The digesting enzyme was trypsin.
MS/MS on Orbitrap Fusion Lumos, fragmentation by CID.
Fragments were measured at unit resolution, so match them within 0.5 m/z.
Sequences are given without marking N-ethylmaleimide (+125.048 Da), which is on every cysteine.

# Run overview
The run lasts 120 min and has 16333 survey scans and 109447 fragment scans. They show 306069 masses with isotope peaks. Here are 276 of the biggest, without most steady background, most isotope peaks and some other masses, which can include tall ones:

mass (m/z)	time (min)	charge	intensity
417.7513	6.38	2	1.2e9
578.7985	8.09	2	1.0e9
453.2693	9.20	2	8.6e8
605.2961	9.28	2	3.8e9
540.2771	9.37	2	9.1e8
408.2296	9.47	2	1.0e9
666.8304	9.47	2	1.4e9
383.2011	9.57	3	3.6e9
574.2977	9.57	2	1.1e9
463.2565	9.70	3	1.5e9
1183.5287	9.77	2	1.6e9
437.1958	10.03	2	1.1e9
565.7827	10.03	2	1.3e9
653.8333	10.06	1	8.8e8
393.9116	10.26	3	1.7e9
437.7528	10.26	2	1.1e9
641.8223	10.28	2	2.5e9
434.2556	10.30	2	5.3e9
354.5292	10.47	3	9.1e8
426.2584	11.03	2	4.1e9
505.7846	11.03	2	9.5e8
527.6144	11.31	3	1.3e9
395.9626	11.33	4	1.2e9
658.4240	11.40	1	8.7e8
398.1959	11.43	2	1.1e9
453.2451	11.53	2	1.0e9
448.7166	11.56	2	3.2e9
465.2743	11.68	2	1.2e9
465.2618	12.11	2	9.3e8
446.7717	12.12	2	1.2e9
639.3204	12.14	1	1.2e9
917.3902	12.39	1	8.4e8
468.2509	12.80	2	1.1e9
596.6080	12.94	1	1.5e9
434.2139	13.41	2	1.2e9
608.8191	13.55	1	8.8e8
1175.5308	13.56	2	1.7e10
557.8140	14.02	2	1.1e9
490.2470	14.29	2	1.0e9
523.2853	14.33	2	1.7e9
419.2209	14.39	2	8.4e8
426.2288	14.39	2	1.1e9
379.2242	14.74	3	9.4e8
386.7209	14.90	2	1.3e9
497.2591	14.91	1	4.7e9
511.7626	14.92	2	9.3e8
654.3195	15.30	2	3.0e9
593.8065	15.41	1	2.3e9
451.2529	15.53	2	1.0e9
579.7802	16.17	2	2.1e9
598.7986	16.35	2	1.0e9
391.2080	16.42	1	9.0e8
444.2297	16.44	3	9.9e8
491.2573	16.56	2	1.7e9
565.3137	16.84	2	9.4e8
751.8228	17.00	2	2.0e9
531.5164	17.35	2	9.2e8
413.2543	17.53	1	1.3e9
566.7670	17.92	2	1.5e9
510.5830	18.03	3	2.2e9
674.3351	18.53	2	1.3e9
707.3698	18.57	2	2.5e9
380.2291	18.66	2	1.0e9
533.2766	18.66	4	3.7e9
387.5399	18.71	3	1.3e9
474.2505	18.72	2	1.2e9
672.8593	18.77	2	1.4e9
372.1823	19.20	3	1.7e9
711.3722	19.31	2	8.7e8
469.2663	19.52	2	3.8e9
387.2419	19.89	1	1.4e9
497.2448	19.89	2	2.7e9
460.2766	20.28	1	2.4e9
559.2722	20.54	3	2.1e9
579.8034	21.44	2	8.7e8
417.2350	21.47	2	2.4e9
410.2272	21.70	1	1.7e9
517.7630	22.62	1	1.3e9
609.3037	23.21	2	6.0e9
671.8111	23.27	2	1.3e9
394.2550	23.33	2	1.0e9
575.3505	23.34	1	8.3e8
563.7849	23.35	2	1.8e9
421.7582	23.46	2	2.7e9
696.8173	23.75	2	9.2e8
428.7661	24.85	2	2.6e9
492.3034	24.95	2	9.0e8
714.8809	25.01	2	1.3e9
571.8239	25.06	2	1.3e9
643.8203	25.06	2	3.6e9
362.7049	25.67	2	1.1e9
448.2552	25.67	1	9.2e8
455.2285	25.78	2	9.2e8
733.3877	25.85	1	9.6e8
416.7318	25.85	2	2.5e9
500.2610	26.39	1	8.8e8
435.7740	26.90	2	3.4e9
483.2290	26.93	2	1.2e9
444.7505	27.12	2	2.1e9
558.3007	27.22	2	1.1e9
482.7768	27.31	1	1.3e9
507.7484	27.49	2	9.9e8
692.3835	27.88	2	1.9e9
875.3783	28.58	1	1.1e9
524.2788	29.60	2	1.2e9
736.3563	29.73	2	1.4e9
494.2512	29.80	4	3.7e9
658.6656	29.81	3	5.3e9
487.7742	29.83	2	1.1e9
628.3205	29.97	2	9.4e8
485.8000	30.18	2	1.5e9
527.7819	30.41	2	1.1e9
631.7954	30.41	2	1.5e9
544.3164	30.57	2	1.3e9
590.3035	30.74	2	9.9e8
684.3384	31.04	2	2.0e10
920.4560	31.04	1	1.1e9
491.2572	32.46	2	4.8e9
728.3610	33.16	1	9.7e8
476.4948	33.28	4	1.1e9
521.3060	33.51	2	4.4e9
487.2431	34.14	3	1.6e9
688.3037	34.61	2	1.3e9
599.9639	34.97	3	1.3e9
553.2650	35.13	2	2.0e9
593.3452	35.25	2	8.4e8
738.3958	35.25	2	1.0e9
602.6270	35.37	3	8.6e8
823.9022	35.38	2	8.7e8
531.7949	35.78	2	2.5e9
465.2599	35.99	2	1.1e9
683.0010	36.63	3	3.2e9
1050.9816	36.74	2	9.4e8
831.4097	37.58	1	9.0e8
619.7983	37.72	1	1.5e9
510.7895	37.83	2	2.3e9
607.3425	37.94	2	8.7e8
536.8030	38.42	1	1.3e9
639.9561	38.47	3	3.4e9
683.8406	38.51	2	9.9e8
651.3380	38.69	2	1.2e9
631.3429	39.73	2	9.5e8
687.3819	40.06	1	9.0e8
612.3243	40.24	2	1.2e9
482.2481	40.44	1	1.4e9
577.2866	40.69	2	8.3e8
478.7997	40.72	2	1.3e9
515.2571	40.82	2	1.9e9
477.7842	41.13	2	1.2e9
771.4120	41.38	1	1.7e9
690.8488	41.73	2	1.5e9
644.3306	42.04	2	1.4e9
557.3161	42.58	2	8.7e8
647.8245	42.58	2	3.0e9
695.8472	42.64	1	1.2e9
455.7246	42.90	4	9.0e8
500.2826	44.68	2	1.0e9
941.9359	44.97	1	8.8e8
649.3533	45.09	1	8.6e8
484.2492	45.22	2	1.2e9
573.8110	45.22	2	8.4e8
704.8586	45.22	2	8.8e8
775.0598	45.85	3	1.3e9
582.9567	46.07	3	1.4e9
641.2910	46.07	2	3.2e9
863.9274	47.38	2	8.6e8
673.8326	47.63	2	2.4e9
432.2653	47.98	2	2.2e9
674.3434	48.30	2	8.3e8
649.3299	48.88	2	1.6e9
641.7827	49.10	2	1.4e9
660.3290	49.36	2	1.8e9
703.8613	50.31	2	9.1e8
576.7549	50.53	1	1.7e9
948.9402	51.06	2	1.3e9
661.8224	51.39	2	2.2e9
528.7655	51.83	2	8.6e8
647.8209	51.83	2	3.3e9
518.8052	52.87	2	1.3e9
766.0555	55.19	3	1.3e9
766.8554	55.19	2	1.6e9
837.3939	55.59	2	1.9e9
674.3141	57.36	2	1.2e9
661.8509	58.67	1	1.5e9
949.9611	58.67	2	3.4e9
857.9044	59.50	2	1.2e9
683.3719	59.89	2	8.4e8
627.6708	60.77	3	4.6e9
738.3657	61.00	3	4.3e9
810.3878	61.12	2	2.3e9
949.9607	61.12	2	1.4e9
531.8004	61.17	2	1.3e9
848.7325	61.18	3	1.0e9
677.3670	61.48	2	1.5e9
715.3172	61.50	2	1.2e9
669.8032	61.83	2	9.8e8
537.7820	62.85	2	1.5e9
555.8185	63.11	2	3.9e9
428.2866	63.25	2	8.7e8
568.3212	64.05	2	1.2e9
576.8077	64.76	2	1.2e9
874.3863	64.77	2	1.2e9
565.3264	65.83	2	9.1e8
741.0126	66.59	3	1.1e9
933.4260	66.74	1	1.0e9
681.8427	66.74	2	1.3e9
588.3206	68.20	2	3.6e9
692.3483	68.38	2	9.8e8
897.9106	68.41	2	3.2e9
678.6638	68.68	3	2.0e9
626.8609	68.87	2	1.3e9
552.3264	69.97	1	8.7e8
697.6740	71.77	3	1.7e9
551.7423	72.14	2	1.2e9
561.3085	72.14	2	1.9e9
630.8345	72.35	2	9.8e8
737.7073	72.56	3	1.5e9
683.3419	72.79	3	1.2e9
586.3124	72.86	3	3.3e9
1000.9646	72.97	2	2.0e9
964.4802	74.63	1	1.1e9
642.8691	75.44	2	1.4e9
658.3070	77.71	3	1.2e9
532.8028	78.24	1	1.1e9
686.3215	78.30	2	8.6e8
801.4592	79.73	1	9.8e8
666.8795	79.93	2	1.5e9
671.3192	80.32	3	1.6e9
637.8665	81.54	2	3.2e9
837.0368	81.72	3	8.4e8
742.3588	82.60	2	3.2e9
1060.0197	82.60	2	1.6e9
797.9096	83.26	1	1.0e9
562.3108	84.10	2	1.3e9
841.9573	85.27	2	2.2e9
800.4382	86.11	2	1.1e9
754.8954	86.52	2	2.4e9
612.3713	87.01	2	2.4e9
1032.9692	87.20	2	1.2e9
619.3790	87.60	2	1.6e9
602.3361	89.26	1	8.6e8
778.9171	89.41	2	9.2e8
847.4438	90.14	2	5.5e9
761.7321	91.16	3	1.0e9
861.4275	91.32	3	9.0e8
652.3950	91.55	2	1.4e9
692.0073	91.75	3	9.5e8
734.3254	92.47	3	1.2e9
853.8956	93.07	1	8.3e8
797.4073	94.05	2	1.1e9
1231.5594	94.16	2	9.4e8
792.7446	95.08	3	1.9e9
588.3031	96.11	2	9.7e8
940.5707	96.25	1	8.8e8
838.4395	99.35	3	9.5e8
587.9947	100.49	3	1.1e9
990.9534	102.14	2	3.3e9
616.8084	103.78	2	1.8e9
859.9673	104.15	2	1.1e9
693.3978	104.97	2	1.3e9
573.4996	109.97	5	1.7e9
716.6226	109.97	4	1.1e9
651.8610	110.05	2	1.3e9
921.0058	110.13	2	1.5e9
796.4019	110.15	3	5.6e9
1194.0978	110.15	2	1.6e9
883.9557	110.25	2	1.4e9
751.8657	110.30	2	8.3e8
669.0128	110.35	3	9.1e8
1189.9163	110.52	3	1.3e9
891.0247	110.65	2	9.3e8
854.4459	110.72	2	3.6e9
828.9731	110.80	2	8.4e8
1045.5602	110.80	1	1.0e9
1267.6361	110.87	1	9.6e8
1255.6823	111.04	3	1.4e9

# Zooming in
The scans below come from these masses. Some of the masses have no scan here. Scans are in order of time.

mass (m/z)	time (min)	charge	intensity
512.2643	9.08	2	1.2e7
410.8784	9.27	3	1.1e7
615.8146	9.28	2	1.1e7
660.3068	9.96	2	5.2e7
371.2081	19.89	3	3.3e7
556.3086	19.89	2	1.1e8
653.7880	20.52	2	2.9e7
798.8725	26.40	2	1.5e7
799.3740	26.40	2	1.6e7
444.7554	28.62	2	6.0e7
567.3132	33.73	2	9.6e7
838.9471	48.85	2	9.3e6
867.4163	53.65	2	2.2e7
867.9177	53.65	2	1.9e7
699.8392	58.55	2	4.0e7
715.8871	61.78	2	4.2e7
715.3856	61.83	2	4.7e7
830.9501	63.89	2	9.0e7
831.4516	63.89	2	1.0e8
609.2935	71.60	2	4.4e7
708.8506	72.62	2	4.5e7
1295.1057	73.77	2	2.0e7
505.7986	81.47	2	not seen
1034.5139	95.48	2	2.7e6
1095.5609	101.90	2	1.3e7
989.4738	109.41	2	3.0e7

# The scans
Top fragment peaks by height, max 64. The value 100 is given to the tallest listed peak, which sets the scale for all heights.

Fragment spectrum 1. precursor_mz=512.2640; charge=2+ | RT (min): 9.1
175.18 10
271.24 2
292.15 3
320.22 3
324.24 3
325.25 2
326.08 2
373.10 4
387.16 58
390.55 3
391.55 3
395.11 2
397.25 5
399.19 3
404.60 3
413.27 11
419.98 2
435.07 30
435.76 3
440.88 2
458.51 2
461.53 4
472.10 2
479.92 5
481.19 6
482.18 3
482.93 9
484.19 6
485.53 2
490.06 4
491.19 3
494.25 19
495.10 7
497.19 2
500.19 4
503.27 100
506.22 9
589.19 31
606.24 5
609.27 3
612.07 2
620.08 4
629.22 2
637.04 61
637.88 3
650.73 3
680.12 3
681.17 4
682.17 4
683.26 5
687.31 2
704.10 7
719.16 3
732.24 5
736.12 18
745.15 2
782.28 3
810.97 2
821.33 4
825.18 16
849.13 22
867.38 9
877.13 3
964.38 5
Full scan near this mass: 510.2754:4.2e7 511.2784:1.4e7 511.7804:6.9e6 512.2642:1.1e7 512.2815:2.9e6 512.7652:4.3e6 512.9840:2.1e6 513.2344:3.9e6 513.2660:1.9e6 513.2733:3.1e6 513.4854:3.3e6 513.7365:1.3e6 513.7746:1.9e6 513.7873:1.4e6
Match: RYDSDVIR
Estimated confidence: 0.90
Fragment assignments:
175.18,y(1)
292.15,a(2)
320.22,b(2)
387.16,y(3)
435.07,b(3)
484.19,y(4)-H2O
494.25,a(4)
503.27,prec-H2O^2
589.19,y(5)
620.08,b(5)-NH3
637.04,b(5)
637.88,b(5) M+1
704.10,y(6)
719.16,b(6)-NH3
736.12,b(6)
821.33,a(7)
849.13,b(7)
867.38,y(7)

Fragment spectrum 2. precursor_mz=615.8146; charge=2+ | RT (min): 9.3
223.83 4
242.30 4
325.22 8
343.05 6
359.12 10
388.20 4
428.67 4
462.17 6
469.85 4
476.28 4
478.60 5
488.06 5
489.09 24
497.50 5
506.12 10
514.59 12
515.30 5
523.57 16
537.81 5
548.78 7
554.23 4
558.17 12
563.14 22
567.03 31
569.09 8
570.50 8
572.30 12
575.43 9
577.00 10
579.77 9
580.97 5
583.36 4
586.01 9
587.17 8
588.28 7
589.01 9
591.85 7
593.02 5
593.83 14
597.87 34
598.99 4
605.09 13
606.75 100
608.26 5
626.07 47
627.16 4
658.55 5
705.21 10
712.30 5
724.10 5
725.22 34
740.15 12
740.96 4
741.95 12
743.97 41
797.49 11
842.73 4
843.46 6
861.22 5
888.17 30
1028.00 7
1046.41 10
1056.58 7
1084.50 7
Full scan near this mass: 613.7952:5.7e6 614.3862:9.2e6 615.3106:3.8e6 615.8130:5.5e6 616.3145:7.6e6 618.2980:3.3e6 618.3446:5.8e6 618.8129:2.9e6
Match: PSGTYVHTVNR
Estimated confidence: 0.99
Fragment assignments:
223.83,b(3)-H2O
343.05,b(4)
388.20,y(3)
488.06,b(5)-H2O
489.09,y(4)
506.12,b(5)
514.59,y(9)-H2O^2
523.57,y(9)^2
558.17,y(10)-H2O^2
567.03,y(10)^2
605.09,b(6)
606.75,prec-H2O^2
608.26,y(5)-H2O
626.07,y(5)
627.16,y(5) M+1
724.10,b(7)-H2O
725.22,y(6)
741.95,b(7)
888.17,y(7)
1046.41,y(9)

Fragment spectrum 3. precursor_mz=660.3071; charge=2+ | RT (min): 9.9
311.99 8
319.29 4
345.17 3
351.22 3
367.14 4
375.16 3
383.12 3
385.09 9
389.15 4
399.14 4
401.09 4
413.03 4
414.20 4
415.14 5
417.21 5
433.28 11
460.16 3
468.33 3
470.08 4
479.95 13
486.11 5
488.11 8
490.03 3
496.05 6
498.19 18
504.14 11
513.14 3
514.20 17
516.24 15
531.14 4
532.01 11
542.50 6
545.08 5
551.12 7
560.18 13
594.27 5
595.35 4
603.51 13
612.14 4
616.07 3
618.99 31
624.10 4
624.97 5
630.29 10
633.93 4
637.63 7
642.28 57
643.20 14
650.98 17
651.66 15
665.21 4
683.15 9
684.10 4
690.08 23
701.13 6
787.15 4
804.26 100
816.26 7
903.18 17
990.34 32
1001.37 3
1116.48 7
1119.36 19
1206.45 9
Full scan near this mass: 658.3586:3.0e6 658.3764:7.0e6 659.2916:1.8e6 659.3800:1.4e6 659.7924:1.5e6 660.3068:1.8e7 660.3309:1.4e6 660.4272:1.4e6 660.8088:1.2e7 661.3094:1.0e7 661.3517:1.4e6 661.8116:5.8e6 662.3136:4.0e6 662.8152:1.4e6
Match: ISESVNADANDGK
Estimated confidence: 0.99
Fragment assignments:
311.99,b(3)-H2O
389.15,a(4)
399.14,b(4)-H2O
415.14,y(4)-H2O
417.21,b(4)
433.28,y(4)
486.11,y(5)-H2O
488.11,a(5)
498.19,b(5)-H2O
504.14,y(5)
516.24,b(5)
560.18,y(11)^2
612.14,b(6)-H2O
618.99,y(6)
630.29,b(6)
650.98,prec-H2O^2
683.15,b(7)-H2O
690.08,y(7)
701.13,b(7)
787.15,y(8)-NH3
804.26,y(8)
816.26,b(8)
903.18,y(9)
990.34,y(10)
1001.37,b(10)
1116.48,b(11)
1119.36,y(11)
1206.45,y(12)

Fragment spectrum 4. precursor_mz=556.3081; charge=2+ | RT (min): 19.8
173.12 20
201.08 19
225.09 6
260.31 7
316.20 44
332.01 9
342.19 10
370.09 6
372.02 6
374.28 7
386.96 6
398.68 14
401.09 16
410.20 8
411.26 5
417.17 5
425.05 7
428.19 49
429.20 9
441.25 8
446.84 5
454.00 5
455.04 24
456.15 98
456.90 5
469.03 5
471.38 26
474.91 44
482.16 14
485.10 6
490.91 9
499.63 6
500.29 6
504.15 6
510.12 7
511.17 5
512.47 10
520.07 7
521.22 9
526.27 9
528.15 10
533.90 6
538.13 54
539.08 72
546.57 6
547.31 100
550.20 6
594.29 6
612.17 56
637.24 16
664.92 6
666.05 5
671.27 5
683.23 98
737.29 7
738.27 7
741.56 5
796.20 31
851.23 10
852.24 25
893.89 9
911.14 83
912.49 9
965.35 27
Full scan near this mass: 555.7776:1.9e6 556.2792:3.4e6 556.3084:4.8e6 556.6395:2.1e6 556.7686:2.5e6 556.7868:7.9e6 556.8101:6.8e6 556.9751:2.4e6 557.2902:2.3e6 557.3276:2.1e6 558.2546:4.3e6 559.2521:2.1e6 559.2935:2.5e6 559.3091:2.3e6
Match: SIDIAHTNLK
Estimated confidence: 0.99
Fragment assignments:
173.12,a(2)
201.08,b(2)
316.20,b(3)
342.19,y(6)^2
374.28,y(3)
398.68,y(7)^2
401.09,a(4)
456.15,y(8)^2
474.91,y(4)
482.16,b(5)-H2O
500.29,b(5)
547.31,prec-H2O^2
594.29,y(5)-H2O
612.17,y(5)
637.24,b(6)
683.23,y(6)
738.27,b(7)
796.20,y(7)
852.24,b(8)
911.14,y(8)
965.35,b(9)

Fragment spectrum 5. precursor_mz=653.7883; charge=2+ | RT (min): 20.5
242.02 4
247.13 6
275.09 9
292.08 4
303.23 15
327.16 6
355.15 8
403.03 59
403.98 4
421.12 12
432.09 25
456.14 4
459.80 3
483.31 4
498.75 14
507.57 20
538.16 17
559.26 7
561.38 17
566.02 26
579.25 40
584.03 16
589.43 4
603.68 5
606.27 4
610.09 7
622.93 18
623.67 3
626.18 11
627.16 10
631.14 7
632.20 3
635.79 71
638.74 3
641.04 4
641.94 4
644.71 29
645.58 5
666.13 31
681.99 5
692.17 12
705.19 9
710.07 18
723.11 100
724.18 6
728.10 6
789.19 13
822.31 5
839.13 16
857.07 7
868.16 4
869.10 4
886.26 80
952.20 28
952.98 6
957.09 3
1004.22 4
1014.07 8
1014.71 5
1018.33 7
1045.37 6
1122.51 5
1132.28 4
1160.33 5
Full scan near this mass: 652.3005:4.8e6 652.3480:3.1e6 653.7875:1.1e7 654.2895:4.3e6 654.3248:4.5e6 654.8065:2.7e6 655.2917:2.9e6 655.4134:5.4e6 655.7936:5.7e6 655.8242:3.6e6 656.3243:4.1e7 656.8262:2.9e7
Match: EYQYGSFEQR
Estimated confidence: 0.99
Fragment assignments:
275.09,b(2)-H2O
303.23,y(2)
403.03,b(3)-H2O
421.12,b(3)
432.09,y(3)
498.75,y(8)-H2O^2
507.57,y(8)^2
566.02,b(4)-H2O
579.25,y(4)
584.03,b(4)
622.93,b(5)-H2O
641.04,b(5)
644.71,prec-H2O^2
666.13,y(5)
705.19,y(6)-H2O
710.07,b(6)-H2O
723.11,y(6)
724.18,y(6) M+1
728.10,b(6)
868.16,y(7)-H2O
886.26,y(7)
1004.22,b(8)
1132.28,b(9)
1160.33,y(9)-NH3

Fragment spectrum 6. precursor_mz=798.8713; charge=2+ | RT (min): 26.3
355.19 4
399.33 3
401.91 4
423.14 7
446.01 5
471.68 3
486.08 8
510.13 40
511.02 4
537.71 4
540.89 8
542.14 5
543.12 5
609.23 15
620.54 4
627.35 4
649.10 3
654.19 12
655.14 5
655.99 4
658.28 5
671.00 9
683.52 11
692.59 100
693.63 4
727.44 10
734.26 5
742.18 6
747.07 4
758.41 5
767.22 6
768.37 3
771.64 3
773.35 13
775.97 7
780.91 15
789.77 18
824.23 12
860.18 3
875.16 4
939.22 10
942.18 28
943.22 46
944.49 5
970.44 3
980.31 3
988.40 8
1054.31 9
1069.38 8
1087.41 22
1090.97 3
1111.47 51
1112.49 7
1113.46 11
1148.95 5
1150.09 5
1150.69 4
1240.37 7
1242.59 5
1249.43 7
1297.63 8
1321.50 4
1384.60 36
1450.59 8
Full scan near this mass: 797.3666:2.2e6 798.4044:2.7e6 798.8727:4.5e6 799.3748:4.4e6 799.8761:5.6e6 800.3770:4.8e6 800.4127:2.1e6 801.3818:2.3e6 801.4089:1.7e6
Match: IVSGEGDDSQVSFEK
Estimated confidence: 0.99
Fragment assignments:
423.14,y(3)
486.08,b(5)
510.13,y(4)
511.02,y(4) M+1
609.23,y(5)
658.28,b(7)
692.59,y(13)^2
773.35,b(8)
789.77,prec-H2O^2
824.23,y(7)
860.18,b(9)
939.22,y(8)
970.44,b(10)-H2O
988.40,b(10)
1054.31,y(9)
1069.38,b(11)-H2O
1087.41,b(11)
1111.47,y(10)
1112.49,y(10) M+1
1240.37,y(11)
1297.63,y(12)
1321.50,b(13)
1384.60,y(13)
1450.59,b(14)

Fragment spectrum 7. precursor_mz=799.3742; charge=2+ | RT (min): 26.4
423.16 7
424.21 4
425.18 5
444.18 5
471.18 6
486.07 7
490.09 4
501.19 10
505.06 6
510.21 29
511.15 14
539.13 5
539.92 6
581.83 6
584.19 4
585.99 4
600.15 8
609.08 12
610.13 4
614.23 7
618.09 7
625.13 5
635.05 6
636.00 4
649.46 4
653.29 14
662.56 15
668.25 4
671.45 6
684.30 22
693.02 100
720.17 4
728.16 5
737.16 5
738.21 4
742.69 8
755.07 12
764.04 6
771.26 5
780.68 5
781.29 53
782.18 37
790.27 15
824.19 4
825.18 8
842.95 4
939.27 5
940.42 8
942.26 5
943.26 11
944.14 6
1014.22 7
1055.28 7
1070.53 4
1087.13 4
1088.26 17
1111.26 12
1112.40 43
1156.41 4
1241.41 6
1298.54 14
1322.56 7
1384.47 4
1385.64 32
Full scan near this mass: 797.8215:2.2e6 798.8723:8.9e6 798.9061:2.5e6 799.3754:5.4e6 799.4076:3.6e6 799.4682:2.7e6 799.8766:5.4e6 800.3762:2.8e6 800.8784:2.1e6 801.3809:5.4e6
Compared with scan 6, this peptide measures about 1.01 Da heavier. Recurring here: scan 6's b(5), y(3), y(4), y(5) and y(13)^2.
Match: IVSGEGDDSQ[Deamidated]VSFEK
Estimated confidence: 0.85
Alternative assignments: IVSGEGDDSQVSFEK with an M+1 precursor 0.05
Fragment assignments, taking the likeliest candidate:
423.16,y(3)
486.07,b(5)
510.21,y(4)
609.08,y(5)
610.13,y(5) M+1
684.30,y(13)-H2O^2
693.02,y(13)^2
755.07,b(8)-H2O
790.27,prec-H2O^2
825.18,y(7)
940.42,y(8)
1055.28,y(9)
1070.53,b(11)-H2O
1088.26,b(11)
1112.40,y(10)
1241.41,y(11)
1298.54,y(12)
1322.56,b(13)
1385.64,y(13)

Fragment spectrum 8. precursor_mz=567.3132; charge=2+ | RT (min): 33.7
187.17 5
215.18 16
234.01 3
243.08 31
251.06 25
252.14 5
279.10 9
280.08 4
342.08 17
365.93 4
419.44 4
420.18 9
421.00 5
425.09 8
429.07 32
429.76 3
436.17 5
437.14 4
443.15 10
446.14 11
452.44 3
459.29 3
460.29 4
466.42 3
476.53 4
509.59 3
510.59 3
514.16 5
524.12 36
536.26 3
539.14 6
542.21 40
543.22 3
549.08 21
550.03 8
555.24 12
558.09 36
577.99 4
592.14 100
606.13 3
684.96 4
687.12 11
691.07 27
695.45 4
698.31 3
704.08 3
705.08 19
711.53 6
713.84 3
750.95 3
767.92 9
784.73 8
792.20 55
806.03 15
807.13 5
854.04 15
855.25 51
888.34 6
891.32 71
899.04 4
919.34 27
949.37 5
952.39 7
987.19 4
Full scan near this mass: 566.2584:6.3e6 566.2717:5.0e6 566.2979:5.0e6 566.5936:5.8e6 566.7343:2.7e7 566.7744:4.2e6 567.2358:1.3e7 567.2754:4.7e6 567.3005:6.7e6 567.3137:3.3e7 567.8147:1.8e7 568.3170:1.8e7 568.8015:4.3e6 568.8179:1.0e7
Match: VQNSYITIPV
Estimated confidence: 0.85
Fragment assignments:
215.18,y(2)
342.08,b(3)
429.07,y(4) or b(4)
542.21,y(5)
543.22,y(5) M+1
558.09,prec-H2O^2
592.14,b(5)
687.12,b(6)-H2O
705.08,b(6) or y(6)
792.20,y(7)
806.03,b(7)
807.13,b(7) M+1
888.34,y(8)-H2O
919.34,b(8)

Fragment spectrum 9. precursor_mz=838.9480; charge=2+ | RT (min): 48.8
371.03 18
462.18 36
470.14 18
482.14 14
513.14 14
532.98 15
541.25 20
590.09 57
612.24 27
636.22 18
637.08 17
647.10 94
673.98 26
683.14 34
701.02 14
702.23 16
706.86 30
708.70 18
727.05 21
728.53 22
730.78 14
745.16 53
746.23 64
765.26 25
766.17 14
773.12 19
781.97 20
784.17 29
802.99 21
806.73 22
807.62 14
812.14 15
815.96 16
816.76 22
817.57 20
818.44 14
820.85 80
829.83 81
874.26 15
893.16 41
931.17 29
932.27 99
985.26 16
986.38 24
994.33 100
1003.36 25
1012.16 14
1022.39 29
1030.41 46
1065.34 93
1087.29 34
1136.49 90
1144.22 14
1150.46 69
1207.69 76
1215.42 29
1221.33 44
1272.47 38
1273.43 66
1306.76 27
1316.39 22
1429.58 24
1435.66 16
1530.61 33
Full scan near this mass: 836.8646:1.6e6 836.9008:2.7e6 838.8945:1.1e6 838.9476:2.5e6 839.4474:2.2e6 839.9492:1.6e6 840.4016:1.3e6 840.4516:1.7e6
Match: LQEVAAATM[Oxidation]VGGATLTK
Estimated confidence: 0.99
Fragment assignments:
371.03,b(3)
462.18,y(4)
470.14,b(4)
513.14,a(5)
532.98,y(5)
541.25,b(5)
590.09,y(6)
612.24,b(6)
647.10,y(7)
683.14,b(7)
746.23,y(8)
784.17,b(8)
829.83,prec-H2O^2
893.16,y(9)
931.17,b(9)
994.33,y(10)
1012.16,b(10)-H2O
1030.41,b(10)
1065.34,y(11)
1087.29,b(11)
1136.49,y(12)
1144.22,b(12)
1207.69,y(13)
1215.42,b(13)
1316.39,b(14)
1429.58,b(15)
1435.66,y(15)
1530.61,b(16)

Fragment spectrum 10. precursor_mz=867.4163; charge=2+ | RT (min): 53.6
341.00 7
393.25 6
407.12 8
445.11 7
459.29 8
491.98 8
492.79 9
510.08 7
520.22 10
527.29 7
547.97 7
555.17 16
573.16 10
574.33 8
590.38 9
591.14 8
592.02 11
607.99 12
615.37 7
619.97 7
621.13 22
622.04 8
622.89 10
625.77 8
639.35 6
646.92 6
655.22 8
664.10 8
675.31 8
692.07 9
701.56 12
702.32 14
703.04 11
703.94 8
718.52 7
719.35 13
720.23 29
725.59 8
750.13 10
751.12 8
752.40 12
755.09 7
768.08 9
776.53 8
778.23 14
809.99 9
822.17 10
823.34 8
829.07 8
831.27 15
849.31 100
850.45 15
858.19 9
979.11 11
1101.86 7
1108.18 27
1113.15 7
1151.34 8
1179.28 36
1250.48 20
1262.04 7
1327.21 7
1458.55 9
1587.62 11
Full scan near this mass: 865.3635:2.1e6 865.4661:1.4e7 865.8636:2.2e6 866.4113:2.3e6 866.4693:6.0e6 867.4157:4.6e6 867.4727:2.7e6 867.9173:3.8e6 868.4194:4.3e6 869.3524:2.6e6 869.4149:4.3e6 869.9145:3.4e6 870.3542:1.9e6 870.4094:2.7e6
Match: ALVEAAAENDETLMEK
Estimated confidence: 0.99
Fragment assignments:
407.12,y(3)
520.22,y(4)
527.29,a(6)
555.17,b(6)
590.38,y(10)^2
607.99,b(7)-H2O
621.13,y(5)
622.04,y(5) M+1
625.77,y(11)^2
725.59,y(13)^2
750.13,y(6)
755.09,b(8)
858.19,prec-H2O^2
979.11,y(8)
1108.18,y(9)
1113.15,b(11)
1179.28,y(10)
1250.48,y(11)
1458.55,b(14)
1587.62,b(15)

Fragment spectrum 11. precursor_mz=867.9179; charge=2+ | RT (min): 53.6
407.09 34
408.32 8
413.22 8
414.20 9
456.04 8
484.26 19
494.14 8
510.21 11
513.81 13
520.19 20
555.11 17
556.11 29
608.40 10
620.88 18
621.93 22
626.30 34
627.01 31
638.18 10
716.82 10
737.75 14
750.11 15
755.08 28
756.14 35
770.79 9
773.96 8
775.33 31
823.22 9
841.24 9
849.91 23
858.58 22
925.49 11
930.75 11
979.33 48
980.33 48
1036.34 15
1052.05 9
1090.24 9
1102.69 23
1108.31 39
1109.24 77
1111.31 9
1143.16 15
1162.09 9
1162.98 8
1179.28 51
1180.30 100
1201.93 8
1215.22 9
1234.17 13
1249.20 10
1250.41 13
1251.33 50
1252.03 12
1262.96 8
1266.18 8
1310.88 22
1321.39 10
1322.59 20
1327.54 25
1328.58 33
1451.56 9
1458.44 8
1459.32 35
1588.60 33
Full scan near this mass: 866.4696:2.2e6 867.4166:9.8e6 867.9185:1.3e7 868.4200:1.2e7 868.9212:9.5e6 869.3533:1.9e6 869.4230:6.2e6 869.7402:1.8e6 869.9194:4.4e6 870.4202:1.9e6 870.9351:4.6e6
Match: ALVEAAAENDETLMEK with an M+1 precursor
Estimated confidence: 0.99
Fragment assignments:
407.09,y(3)
413.22,b(4)
456.04,a(5)
484.26,b(5)
520.19,y(4)
555.11,b(6) or y(9)^2
626.30,b(7)
775.33,y(14)^2
858.58,prec-H2O^2
979.33,y(8)
1108.31,y(9)
1179.28,y(10)
1250.41,y(11)
1321.39,y(12)
1327.54,b(13)
1458.44,b(14)

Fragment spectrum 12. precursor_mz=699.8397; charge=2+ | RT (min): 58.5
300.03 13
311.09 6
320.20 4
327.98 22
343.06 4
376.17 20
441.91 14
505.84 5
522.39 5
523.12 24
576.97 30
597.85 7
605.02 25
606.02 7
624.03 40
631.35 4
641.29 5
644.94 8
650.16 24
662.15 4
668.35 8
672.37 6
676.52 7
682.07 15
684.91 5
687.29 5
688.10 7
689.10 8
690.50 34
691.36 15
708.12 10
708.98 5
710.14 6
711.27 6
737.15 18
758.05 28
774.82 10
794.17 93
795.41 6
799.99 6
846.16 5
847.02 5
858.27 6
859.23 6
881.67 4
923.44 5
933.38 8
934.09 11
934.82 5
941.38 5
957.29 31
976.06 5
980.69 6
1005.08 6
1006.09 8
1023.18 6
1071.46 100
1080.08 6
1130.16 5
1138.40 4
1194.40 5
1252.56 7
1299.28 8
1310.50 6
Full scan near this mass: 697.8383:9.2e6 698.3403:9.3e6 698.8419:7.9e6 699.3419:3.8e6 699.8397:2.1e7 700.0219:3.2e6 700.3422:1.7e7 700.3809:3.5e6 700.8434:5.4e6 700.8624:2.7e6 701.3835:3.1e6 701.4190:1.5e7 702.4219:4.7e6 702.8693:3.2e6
Match: VCNYGLTFTQK
Estimated confidence: 0.99
Fragment assignments:
300.03,a(2)
327.98,b(2)
376.17,y(3)
441.91,b(3)
523.12,y(4)
576.97,a(4)
605.02,b(4)
624.03,y(5)
644.94,b(5)-NH3
650.16,y(10)^2
662.15,b(5)
690.50,prec-H2O^2
737.15,y(6)
758.05,b(6)-NH3
794.17,y(7)
858.27,b(7)-H2O
957.29,y(8)
1006.09,b(8)-NH3
1023.18,b(8)
1071.46,y(9)
1299.28,y(10)

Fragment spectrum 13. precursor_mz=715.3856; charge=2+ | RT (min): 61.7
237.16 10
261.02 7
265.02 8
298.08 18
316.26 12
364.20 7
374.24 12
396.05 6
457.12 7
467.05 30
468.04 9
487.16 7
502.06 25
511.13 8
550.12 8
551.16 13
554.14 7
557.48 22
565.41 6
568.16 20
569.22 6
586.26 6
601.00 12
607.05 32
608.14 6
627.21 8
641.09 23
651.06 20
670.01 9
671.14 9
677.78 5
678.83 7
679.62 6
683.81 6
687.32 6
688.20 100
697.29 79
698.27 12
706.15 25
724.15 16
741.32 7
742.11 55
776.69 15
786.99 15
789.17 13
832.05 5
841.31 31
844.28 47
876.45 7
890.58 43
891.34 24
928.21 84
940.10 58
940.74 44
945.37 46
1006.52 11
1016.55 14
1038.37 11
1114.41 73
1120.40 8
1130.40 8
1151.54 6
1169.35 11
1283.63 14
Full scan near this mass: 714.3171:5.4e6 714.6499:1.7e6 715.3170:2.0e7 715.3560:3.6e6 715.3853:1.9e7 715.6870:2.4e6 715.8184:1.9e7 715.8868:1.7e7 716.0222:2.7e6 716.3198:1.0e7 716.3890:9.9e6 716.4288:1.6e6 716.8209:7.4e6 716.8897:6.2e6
Match: EGLNATGVSNLLNK
Estimated confidence: 0.99
Fragment assignments:
261.02,y(2)
374.24,y(3)
396.05,b(4)-H2O
457.12,a(5)
467.05,b(5)-H2O
487.16,y(4)
568.16,b(6)-H2O
586.26,b(6)
601.00,y(5)
651.06,y(13)^2
671.14,y(6)-NH3
688.20,y(6)
706.15,prec-H2O^2
724.15,b(8)-H2O
742.11,b(8)
844.28,y(8)
945.37,y(9)
1016.55,y(10)
1038.37,b(11)-H2O
1130.40,y(11)
1151.54,b(12)-H2O
1169.35,b(12)
1283.63,b(13)

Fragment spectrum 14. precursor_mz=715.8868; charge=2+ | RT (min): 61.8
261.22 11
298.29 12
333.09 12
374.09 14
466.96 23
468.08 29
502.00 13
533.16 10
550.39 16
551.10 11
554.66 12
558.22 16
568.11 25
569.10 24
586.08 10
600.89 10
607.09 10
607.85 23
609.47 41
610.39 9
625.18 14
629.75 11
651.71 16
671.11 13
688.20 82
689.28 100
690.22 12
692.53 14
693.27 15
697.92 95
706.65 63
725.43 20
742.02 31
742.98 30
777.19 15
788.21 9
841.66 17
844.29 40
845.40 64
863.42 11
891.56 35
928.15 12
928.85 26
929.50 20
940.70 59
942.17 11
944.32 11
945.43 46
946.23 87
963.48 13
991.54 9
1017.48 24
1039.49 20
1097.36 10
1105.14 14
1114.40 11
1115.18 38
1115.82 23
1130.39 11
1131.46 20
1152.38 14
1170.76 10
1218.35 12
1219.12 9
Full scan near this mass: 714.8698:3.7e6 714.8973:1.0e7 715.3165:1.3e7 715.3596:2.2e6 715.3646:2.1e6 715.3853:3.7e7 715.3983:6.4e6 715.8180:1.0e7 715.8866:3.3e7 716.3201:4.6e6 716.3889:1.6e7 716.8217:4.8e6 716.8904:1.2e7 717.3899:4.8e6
Match: EGLNATGVSN[Deamidated]LLNK
Estimated confidence: 0.70
Alternative assignments: EGLNATGVSNLLNK with an M+1 precursor 0.20
Fragment assignments, taking the likeliest candidate:
374.09,y(3)
468.08,b(5)-NH3
558.22,a(6)
568.11,b(6)-H2O
586.08,b(6)
625.18,b(7)-H2O
689.28,y(6)
690.22,y(6) M+1
706.65,prec-H2O^2
845.40,y(8)
944.32,b(10)
1017.48,y(10)
1039.49,b(11)-H2O
1131.46,y(11)

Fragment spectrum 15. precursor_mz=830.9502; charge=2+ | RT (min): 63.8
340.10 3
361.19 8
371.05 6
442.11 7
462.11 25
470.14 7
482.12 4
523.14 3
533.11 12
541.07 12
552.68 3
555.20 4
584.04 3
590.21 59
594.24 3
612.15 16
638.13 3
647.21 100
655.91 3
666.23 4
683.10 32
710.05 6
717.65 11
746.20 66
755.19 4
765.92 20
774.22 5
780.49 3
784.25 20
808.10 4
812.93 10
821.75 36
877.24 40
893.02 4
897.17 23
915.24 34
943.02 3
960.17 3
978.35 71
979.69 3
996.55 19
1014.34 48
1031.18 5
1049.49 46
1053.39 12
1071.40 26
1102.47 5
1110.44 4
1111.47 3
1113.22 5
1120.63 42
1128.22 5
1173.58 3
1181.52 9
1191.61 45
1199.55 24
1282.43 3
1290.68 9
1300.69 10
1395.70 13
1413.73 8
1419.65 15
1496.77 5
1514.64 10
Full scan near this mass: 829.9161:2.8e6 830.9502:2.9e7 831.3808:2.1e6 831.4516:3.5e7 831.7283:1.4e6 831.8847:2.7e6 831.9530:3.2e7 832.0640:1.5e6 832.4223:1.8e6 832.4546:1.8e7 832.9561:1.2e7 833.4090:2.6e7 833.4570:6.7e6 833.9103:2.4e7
Compared with scan 9, this peptide measures about 16.00 Da lighter. The peaks in common include that scan's b(6), b(7), b(8), y(4), y(5), y(6), y(7) and y(8). Shifted by that mass: scan 9's b(9) to 915.24, b(10) to 1014.34, b(11) to 1071.40, b(13) to 1199.55, b(15) to 1413.73.
Match: LQEVAAATMVGGATLTK
Estimated confidence: 0.99
Fragment assignments:
361.19,y(3)
371.05,b(3)
442.11,a(4)
462.11,y(4)
470.14,b(4)
523.14,b(5)-H2O
533.11,y(5)
541.07,b(5)
590.21,y(6)
594.24,b(6)-H2O
612.15,b(6)
647.21,y(7)
666.23,b(7)-NH3
683.10,b(7)
746.20,y(8)
774.22,y(16)^2
784.25,b(8)
821.75,prec-H2O^2
877.24,y(9)
897.17,b(9)-H2O
915.24,b(9)
978.35,y(10)
1014.34,b(10)
1049.49,y(11)
1053.39,b(11)-H2O
1071.40,b(11)
1102.47,y(12)-H2O
1110.44,b(12)-H2O
1120.63,y(12)
1173.58,y(13)-H2O
1181.52,b(13)-H2O
1191.61,y(13)
1199.55,b(13)
1282.43,b(14)-H2O
1290.68,y(14)
1395.70,b(15)-H2O
1413.73,b(15)
1419.65,y(15)
1514.64,b(16)

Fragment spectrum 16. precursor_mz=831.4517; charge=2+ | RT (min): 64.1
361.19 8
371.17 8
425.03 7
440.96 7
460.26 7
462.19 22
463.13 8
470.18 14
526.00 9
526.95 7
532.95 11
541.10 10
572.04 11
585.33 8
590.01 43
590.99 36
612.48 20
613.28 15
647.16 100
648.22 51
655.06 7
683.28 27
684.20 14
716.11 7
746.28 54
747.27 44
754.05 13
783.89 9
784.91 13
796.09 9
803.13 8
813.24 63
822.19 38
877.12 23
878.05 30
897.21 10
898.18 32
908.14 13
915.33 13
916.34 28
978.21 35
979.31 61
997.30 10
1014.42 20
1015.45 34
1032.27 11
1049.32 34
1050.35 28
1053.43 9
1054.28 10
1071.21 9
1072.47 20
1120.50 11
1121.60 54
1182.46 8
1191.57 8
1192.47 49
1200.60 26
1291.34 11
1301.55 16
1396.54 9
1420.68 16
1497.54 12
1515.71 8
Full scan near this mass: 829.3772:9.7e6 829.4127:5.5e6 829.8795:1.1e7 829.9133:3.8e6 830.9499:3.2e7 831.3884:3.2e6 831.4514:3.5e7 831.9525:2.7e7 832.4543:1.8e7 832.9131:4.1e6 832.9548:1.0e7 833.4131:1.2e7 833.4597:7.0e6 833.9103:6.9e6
Match: LQEVAAATMVGGATLTK with an M+1 precursor
Estimated confidence: 0.99
Fragment assignments:
361.19,y(3)
371.17,b(3)
462.19,y(4)
463.13,y(4) M+1
470.18,b(4)
532.95,y(5)
541.10,b(5)
590.01,y(6)
647.16,y(7)
648.22,y(7) M+1
655.06,a(7)
683.28,b(7)
684.20,b(7) M+1
746.28,y(8)
822.19,prec-H2O^2
877.12,y(9)
897.21,b(9)-H2O
915.33,b(9)
978.21,y(10)
997.30,b(10)-NH3
1014.42,b(10)
1032.27,y(11)-NH3
1049.32,y(11)
1050.35,y(11) M+1
1053.43,b(11)-H2O
1054.28,b(11)-NH3
1071.21,b(11)
1120.50,y(12)
1182.46,b(13)-NH3
1191.57,y(13)
1396.54,b(15)-NH3
1497.54,b(16)-NH3

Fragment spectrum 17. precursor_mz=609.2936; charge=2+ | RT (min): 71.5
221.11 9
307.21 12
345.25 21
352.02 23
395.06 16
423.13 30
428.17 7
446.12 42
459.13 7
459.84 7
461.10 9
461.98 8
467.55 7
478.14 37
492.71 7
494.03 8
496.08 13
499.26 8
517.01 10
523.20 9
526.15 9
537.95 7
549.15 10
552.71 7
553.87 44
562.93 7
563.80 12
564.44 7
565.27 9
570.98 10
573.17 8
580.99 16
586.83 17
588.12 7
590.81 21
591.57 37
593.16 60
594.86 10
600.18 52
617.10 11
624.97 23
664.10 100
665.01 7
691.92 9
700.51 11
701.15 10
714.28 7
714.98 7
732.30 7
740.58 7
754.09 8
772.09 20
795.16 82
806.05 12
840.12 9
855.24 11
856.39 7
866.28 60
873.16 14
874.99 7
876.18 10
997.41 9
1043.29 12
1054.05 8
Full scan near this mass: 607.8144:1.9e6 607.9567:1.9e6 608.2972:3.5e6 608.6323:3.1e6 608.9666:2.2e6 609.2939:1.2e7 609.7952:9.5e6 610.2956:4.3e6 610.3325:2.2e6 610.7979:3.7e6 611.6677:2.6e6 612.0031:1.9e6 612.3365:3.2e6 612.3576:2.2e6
Match: YGMAMAFTGLR
Estimated confidence: 0.99
Fragment assignments:
221.11,b(2)
345.25,y(3)
352.02,b(3)
395.06,a(4)
423.13,b(4)
428.17,y(4)-H2O
446.12,y(4)
499.26,y(9)^2
553.87,b(5)
593.16,y(5)
600.18,prec-H2O^2
624.97,b(6)
664.10,y(6)
665.01,y(6) M+1
754.09,b(7)-H2O
772.09,b(7)
795.16,y(7)
855.24,b(8)-H2O
856.39,b(8)-H2O M+1
866.28,y(8)
873.16,b(8)
997.41,y(9)
1043.29,b(10)

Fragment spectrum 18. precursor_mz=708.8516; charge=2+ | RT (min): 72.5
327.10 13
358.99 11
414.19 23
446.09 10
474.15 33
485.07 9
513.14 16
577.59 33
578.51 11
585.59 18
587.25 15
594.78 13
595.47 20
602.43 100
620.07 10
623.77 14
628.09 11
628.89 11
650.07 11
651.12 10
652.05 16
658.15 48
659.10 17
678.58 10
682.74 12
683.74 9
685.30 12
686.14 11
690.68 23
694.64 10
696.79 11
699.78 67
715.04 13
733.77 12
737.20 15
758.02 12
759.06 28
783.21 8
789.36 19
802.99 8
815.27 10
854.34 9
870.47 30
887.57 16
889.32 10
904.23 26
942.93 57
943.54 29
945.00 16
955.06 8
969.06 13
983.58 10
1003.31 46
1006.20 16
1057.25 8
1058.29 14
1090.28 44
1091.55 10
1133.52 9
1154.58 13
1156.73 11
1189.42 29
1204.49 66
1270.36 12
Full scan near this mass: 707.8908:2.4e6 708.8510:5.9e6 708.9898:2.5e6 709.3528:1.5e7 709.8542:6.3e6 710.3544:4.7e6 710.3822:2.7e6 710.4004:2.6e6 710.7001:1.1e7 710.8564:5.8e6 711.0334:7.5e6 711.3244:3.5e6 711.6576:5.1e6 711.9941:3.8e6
Match: VLNFCIQDSPR
Estimated confidence: 0.99
Fragment assignments:
327.10,b(3)
358.99,y(3)
474.15,y(4) or b(4)
602.43,y(5)
685.30,b(5)-NH3
699.78,prec-H2O^2
815.27,b(6)
943.54,b(7) or y(7)
1058.29,b(8)
1090.28,y(8)
1204.49,y(9)

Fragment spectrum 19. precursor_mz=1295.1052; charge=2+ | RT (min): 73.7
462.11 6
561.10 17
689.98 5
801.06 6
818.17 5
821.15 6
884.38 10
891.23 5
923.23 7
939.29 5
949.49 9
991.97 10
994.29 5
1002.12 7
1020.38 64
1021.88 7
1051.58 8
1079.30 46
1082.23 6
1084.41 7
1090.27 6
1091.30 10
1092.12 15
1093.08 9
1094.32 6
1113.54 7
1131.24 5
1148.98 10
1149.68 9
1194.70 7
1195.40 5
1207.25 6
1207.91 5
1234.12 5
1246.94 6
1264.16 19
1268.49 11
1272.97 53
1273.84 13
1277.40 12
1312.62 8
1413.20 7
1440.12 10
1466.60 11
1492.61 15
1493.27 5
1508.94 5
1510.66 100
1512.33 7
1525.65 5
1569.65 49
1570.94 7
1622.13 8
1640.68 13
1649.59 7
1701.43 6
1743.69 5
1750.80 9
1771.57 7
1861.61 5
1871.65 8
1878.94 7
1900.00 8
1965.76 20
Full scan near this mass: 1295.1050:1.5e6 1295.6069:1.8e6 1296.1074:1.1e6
Match: SLYGWSQTRPTYEAMQEVTGER
Estimated confidence: 0.99
Fragment assignments:
462.11,y(4)
561.10,y(5)
818.17,y(7)
884.38,y(15)^2
923.23,b(8)
949.49,y(8)
991.97,y(17)^2
1020.38,y(9)
1051.58,a(9)
1079.30,b(9)
1113.54,y(19)^2
1149.68,y(10)
1277.40,b(11)
1312.62,y(11)
1492.61,y(13)-H2O
1510.66,y(13)
1569.65,b(13)
1640.68,b(14)
1649.59,y(14)-NH3
1743.69,a(15)
1750.80,y(15)-NH3
1771.57,b(15)
1900.00,b(16)
1965.76,y(17)-NH3

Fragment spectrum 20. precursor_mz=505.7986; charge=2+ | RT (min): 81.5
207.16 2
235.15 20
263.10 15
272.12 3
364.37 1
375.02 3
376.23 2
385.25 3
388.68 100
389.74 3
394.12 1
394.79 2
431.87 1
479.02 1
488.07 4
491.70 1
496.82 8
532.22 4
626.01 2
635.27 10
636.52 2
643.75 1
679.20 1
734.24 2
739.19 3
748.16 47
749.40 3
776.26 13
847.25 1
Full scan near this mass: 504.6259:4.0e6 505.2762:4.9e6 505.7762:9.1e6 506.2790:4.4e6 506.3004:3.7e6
Match: YVLFIIDK
Estimated confidence: 0.99
Fragment assignments:
235.15,a(2)
263.10,b(2)
375.02,y(3)
488.07,y(4)
496.82,prec-H2O^2
635.27,y(5)
636.52,b(5)
748.16,y(6)

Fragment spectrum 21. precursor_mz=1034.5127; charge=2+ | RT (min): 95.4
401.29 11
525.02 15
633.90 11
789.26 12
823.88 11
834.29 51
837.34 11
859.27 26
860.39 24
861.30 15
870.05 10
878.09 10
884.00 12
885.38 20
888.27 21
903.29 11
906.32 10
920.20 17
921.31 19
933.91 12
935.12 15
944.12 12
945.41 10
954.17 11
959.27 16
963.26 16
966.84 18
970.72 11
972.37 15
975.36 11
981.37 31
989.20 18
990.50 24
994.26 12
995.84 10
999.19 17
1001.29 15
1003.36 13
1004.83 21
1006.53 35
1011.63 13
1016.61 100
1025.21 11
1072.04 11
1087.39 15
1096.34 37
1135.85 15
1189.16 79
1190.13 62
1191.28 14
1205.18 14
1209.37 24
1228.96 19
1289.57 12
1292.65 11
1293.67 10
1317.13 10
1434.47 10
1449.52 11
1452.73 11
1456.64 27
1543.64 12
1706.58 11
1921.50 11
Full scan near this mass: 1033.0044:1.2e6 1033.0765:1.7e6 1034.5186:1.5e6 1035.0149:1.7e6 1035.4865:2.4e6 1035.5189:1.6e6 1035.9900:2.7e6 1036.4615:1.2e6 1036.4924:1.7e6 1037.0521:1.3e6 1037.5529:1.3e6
Match: SLNATEDQLDFPVIYGSAK
Estimated confidence: 0.99
Fragment assignments:
525.02,y(5)
834.29,y(8)
859.27,b(8)
972.37,b(9)
981.37,y(9)
1025.21,prec-H2O^2
1087.39,b(10)
1096.34,y(10)
1209.37,y(11)
1452.73,y(13)
1543.64,b(14)
1706.58,b(15)

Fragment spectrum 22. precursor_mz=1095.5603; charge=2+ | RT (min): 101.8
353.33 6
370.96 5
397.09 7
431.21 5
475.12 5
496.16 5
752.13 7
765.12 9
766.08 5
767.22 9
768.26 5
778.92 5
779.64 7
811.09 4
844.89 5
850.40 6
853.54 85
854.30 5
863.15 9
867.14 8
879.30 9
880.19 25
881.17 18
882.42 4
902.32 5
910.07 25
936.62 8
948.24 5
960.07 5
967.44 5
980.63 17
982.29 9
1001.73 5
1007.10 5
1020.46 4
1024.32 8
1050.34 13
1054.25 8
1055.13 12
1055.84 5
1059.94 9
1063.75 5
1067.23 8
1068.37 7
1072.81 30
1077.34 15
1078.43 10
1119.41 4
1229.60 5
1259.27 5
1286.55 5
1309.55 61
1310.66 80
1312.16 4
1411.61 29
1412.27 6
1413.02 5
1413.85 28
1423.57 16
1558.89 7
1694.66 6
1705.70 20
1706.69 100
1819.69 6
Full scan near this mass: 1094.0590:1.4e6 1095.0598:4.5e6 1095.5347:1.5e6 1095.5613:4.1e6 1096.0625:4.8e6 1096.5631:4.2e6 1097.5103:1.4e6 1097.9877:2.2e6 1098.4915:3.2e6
Match: EQILPGEIPEGFNPTASYVK with an M+1 precursor
Estimated confidence: 0.80
Fragment assignments:
370.96,b(3)
496.16,y(4)
765.12,y(7)
766.08,y(7) M+1
767.22,b(7)
768.26,b(7) M+1
853.54,y(16)^2
879.30,y(8)
880.19,b(8)
881.17,b(8) M+1
910.07,y(17)^2
1309.55,y(12)
1310.66,b(12)
1705.70,y(16)

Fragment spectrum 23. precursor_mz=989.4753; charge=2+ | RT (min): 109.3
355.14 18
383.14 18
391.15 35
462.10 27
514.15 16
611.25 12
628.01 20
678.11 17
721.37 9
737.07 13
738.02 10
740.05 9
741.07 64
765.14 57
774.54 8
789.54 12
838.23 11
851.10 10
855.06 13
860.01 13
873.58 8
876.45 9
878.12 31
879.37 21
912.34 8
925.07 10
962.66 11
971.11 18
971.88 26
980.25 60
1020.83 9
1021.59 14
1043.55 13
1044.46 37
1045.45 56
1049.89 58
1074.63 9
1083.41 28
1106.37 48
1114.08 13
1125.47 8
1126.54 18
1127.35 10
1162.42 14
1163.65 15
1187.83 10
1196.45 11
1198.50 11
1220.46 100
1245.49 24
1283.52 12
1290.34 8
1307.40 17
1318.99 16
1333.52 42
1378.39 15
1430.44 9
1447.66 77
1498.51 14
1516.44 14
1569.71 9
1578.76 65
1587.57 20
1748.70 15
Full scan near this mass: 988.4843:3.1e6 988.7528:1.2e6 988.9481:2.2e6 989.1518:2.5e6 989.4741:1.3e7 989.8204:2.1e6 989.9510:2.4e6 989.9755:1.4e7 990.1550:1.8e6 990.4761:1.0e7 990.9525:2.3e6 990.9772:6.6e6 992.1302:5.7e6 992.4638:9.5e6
Match: QTGIMNLNCLSTDAPFK
Estimated confidence: 0.99
Fragment assignments:
383.14,b(4)-NH3
391.15,y(3)
462.10,y(4)
514.15,b(5)-NH3
678.11,y(6)
765.14,y(7)
980.25,prec-H2O^2
1083.41,b(9)-NH3
1106.37,y(9)
1196.45,b(10)-NH3
1220.46,y(10)
1283.52,b(11)-NH3
1333.52,y(11)
1447.66,y(12)
1498.51,b(13)-H2O
1516.44,b(13)
1578.76,y(13)
1587.57,b(14)
1748.70,y(15)

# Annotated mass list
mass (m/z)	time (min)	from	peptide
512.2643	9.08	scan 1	RYDSDVIR
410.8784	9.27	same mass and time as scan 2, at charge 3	PSGTYVHTVNR
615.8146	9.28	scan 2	PSGTYVHTVNR
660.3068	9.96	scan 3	ISESVNADANDGK
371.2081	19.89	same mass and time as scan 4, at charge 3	SIDIAHTNLK
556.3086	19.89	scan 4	SIDIAHTNLK
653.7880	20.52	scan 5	EYQYGSFEQR
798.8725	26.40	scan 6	IVSGEGDDSQVSFEK
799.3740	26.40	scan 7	IVSGEGDDSQ[Deamidated]VSFEK
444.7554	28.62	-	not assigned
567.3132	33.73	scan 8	VQNSYITIPV
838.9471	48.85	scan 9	LQEVAAATM[Oxidation]VGGATLTK
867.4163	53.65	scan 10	ALVEAAAENDETLMEK
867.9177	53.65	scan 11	ALVEAAAENDETLMEK with an M+1 precursor
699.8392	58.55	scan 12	VCNYGLTFTQK
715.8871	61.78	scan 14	EGLNATGVSN[Deamidated]LLNK (uncertain)
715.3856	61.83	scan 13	EGLNATGVSNLLNK
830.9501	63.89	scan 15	LQEVAAATMVGGATLTK
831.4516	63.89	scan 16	LQEVAAATMVGGATLTK with an M+1 precursor
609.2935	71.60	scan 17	YGMAMAFTGLR
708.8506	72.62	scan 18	VLNFCIQDSPR
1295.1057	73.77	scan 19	SLYGWSQTRPTYEAMQEVTGER
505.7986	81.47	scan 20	YVLFIIDK
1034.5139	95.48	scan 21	SLNATEDQLDFPVIYGSAK
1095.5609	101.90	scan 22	EQILPGEIPEGFNPTASYVK with an M+1 precursor (uncertain)
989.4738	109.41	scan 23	QTGIMNLNCLSTDAPFK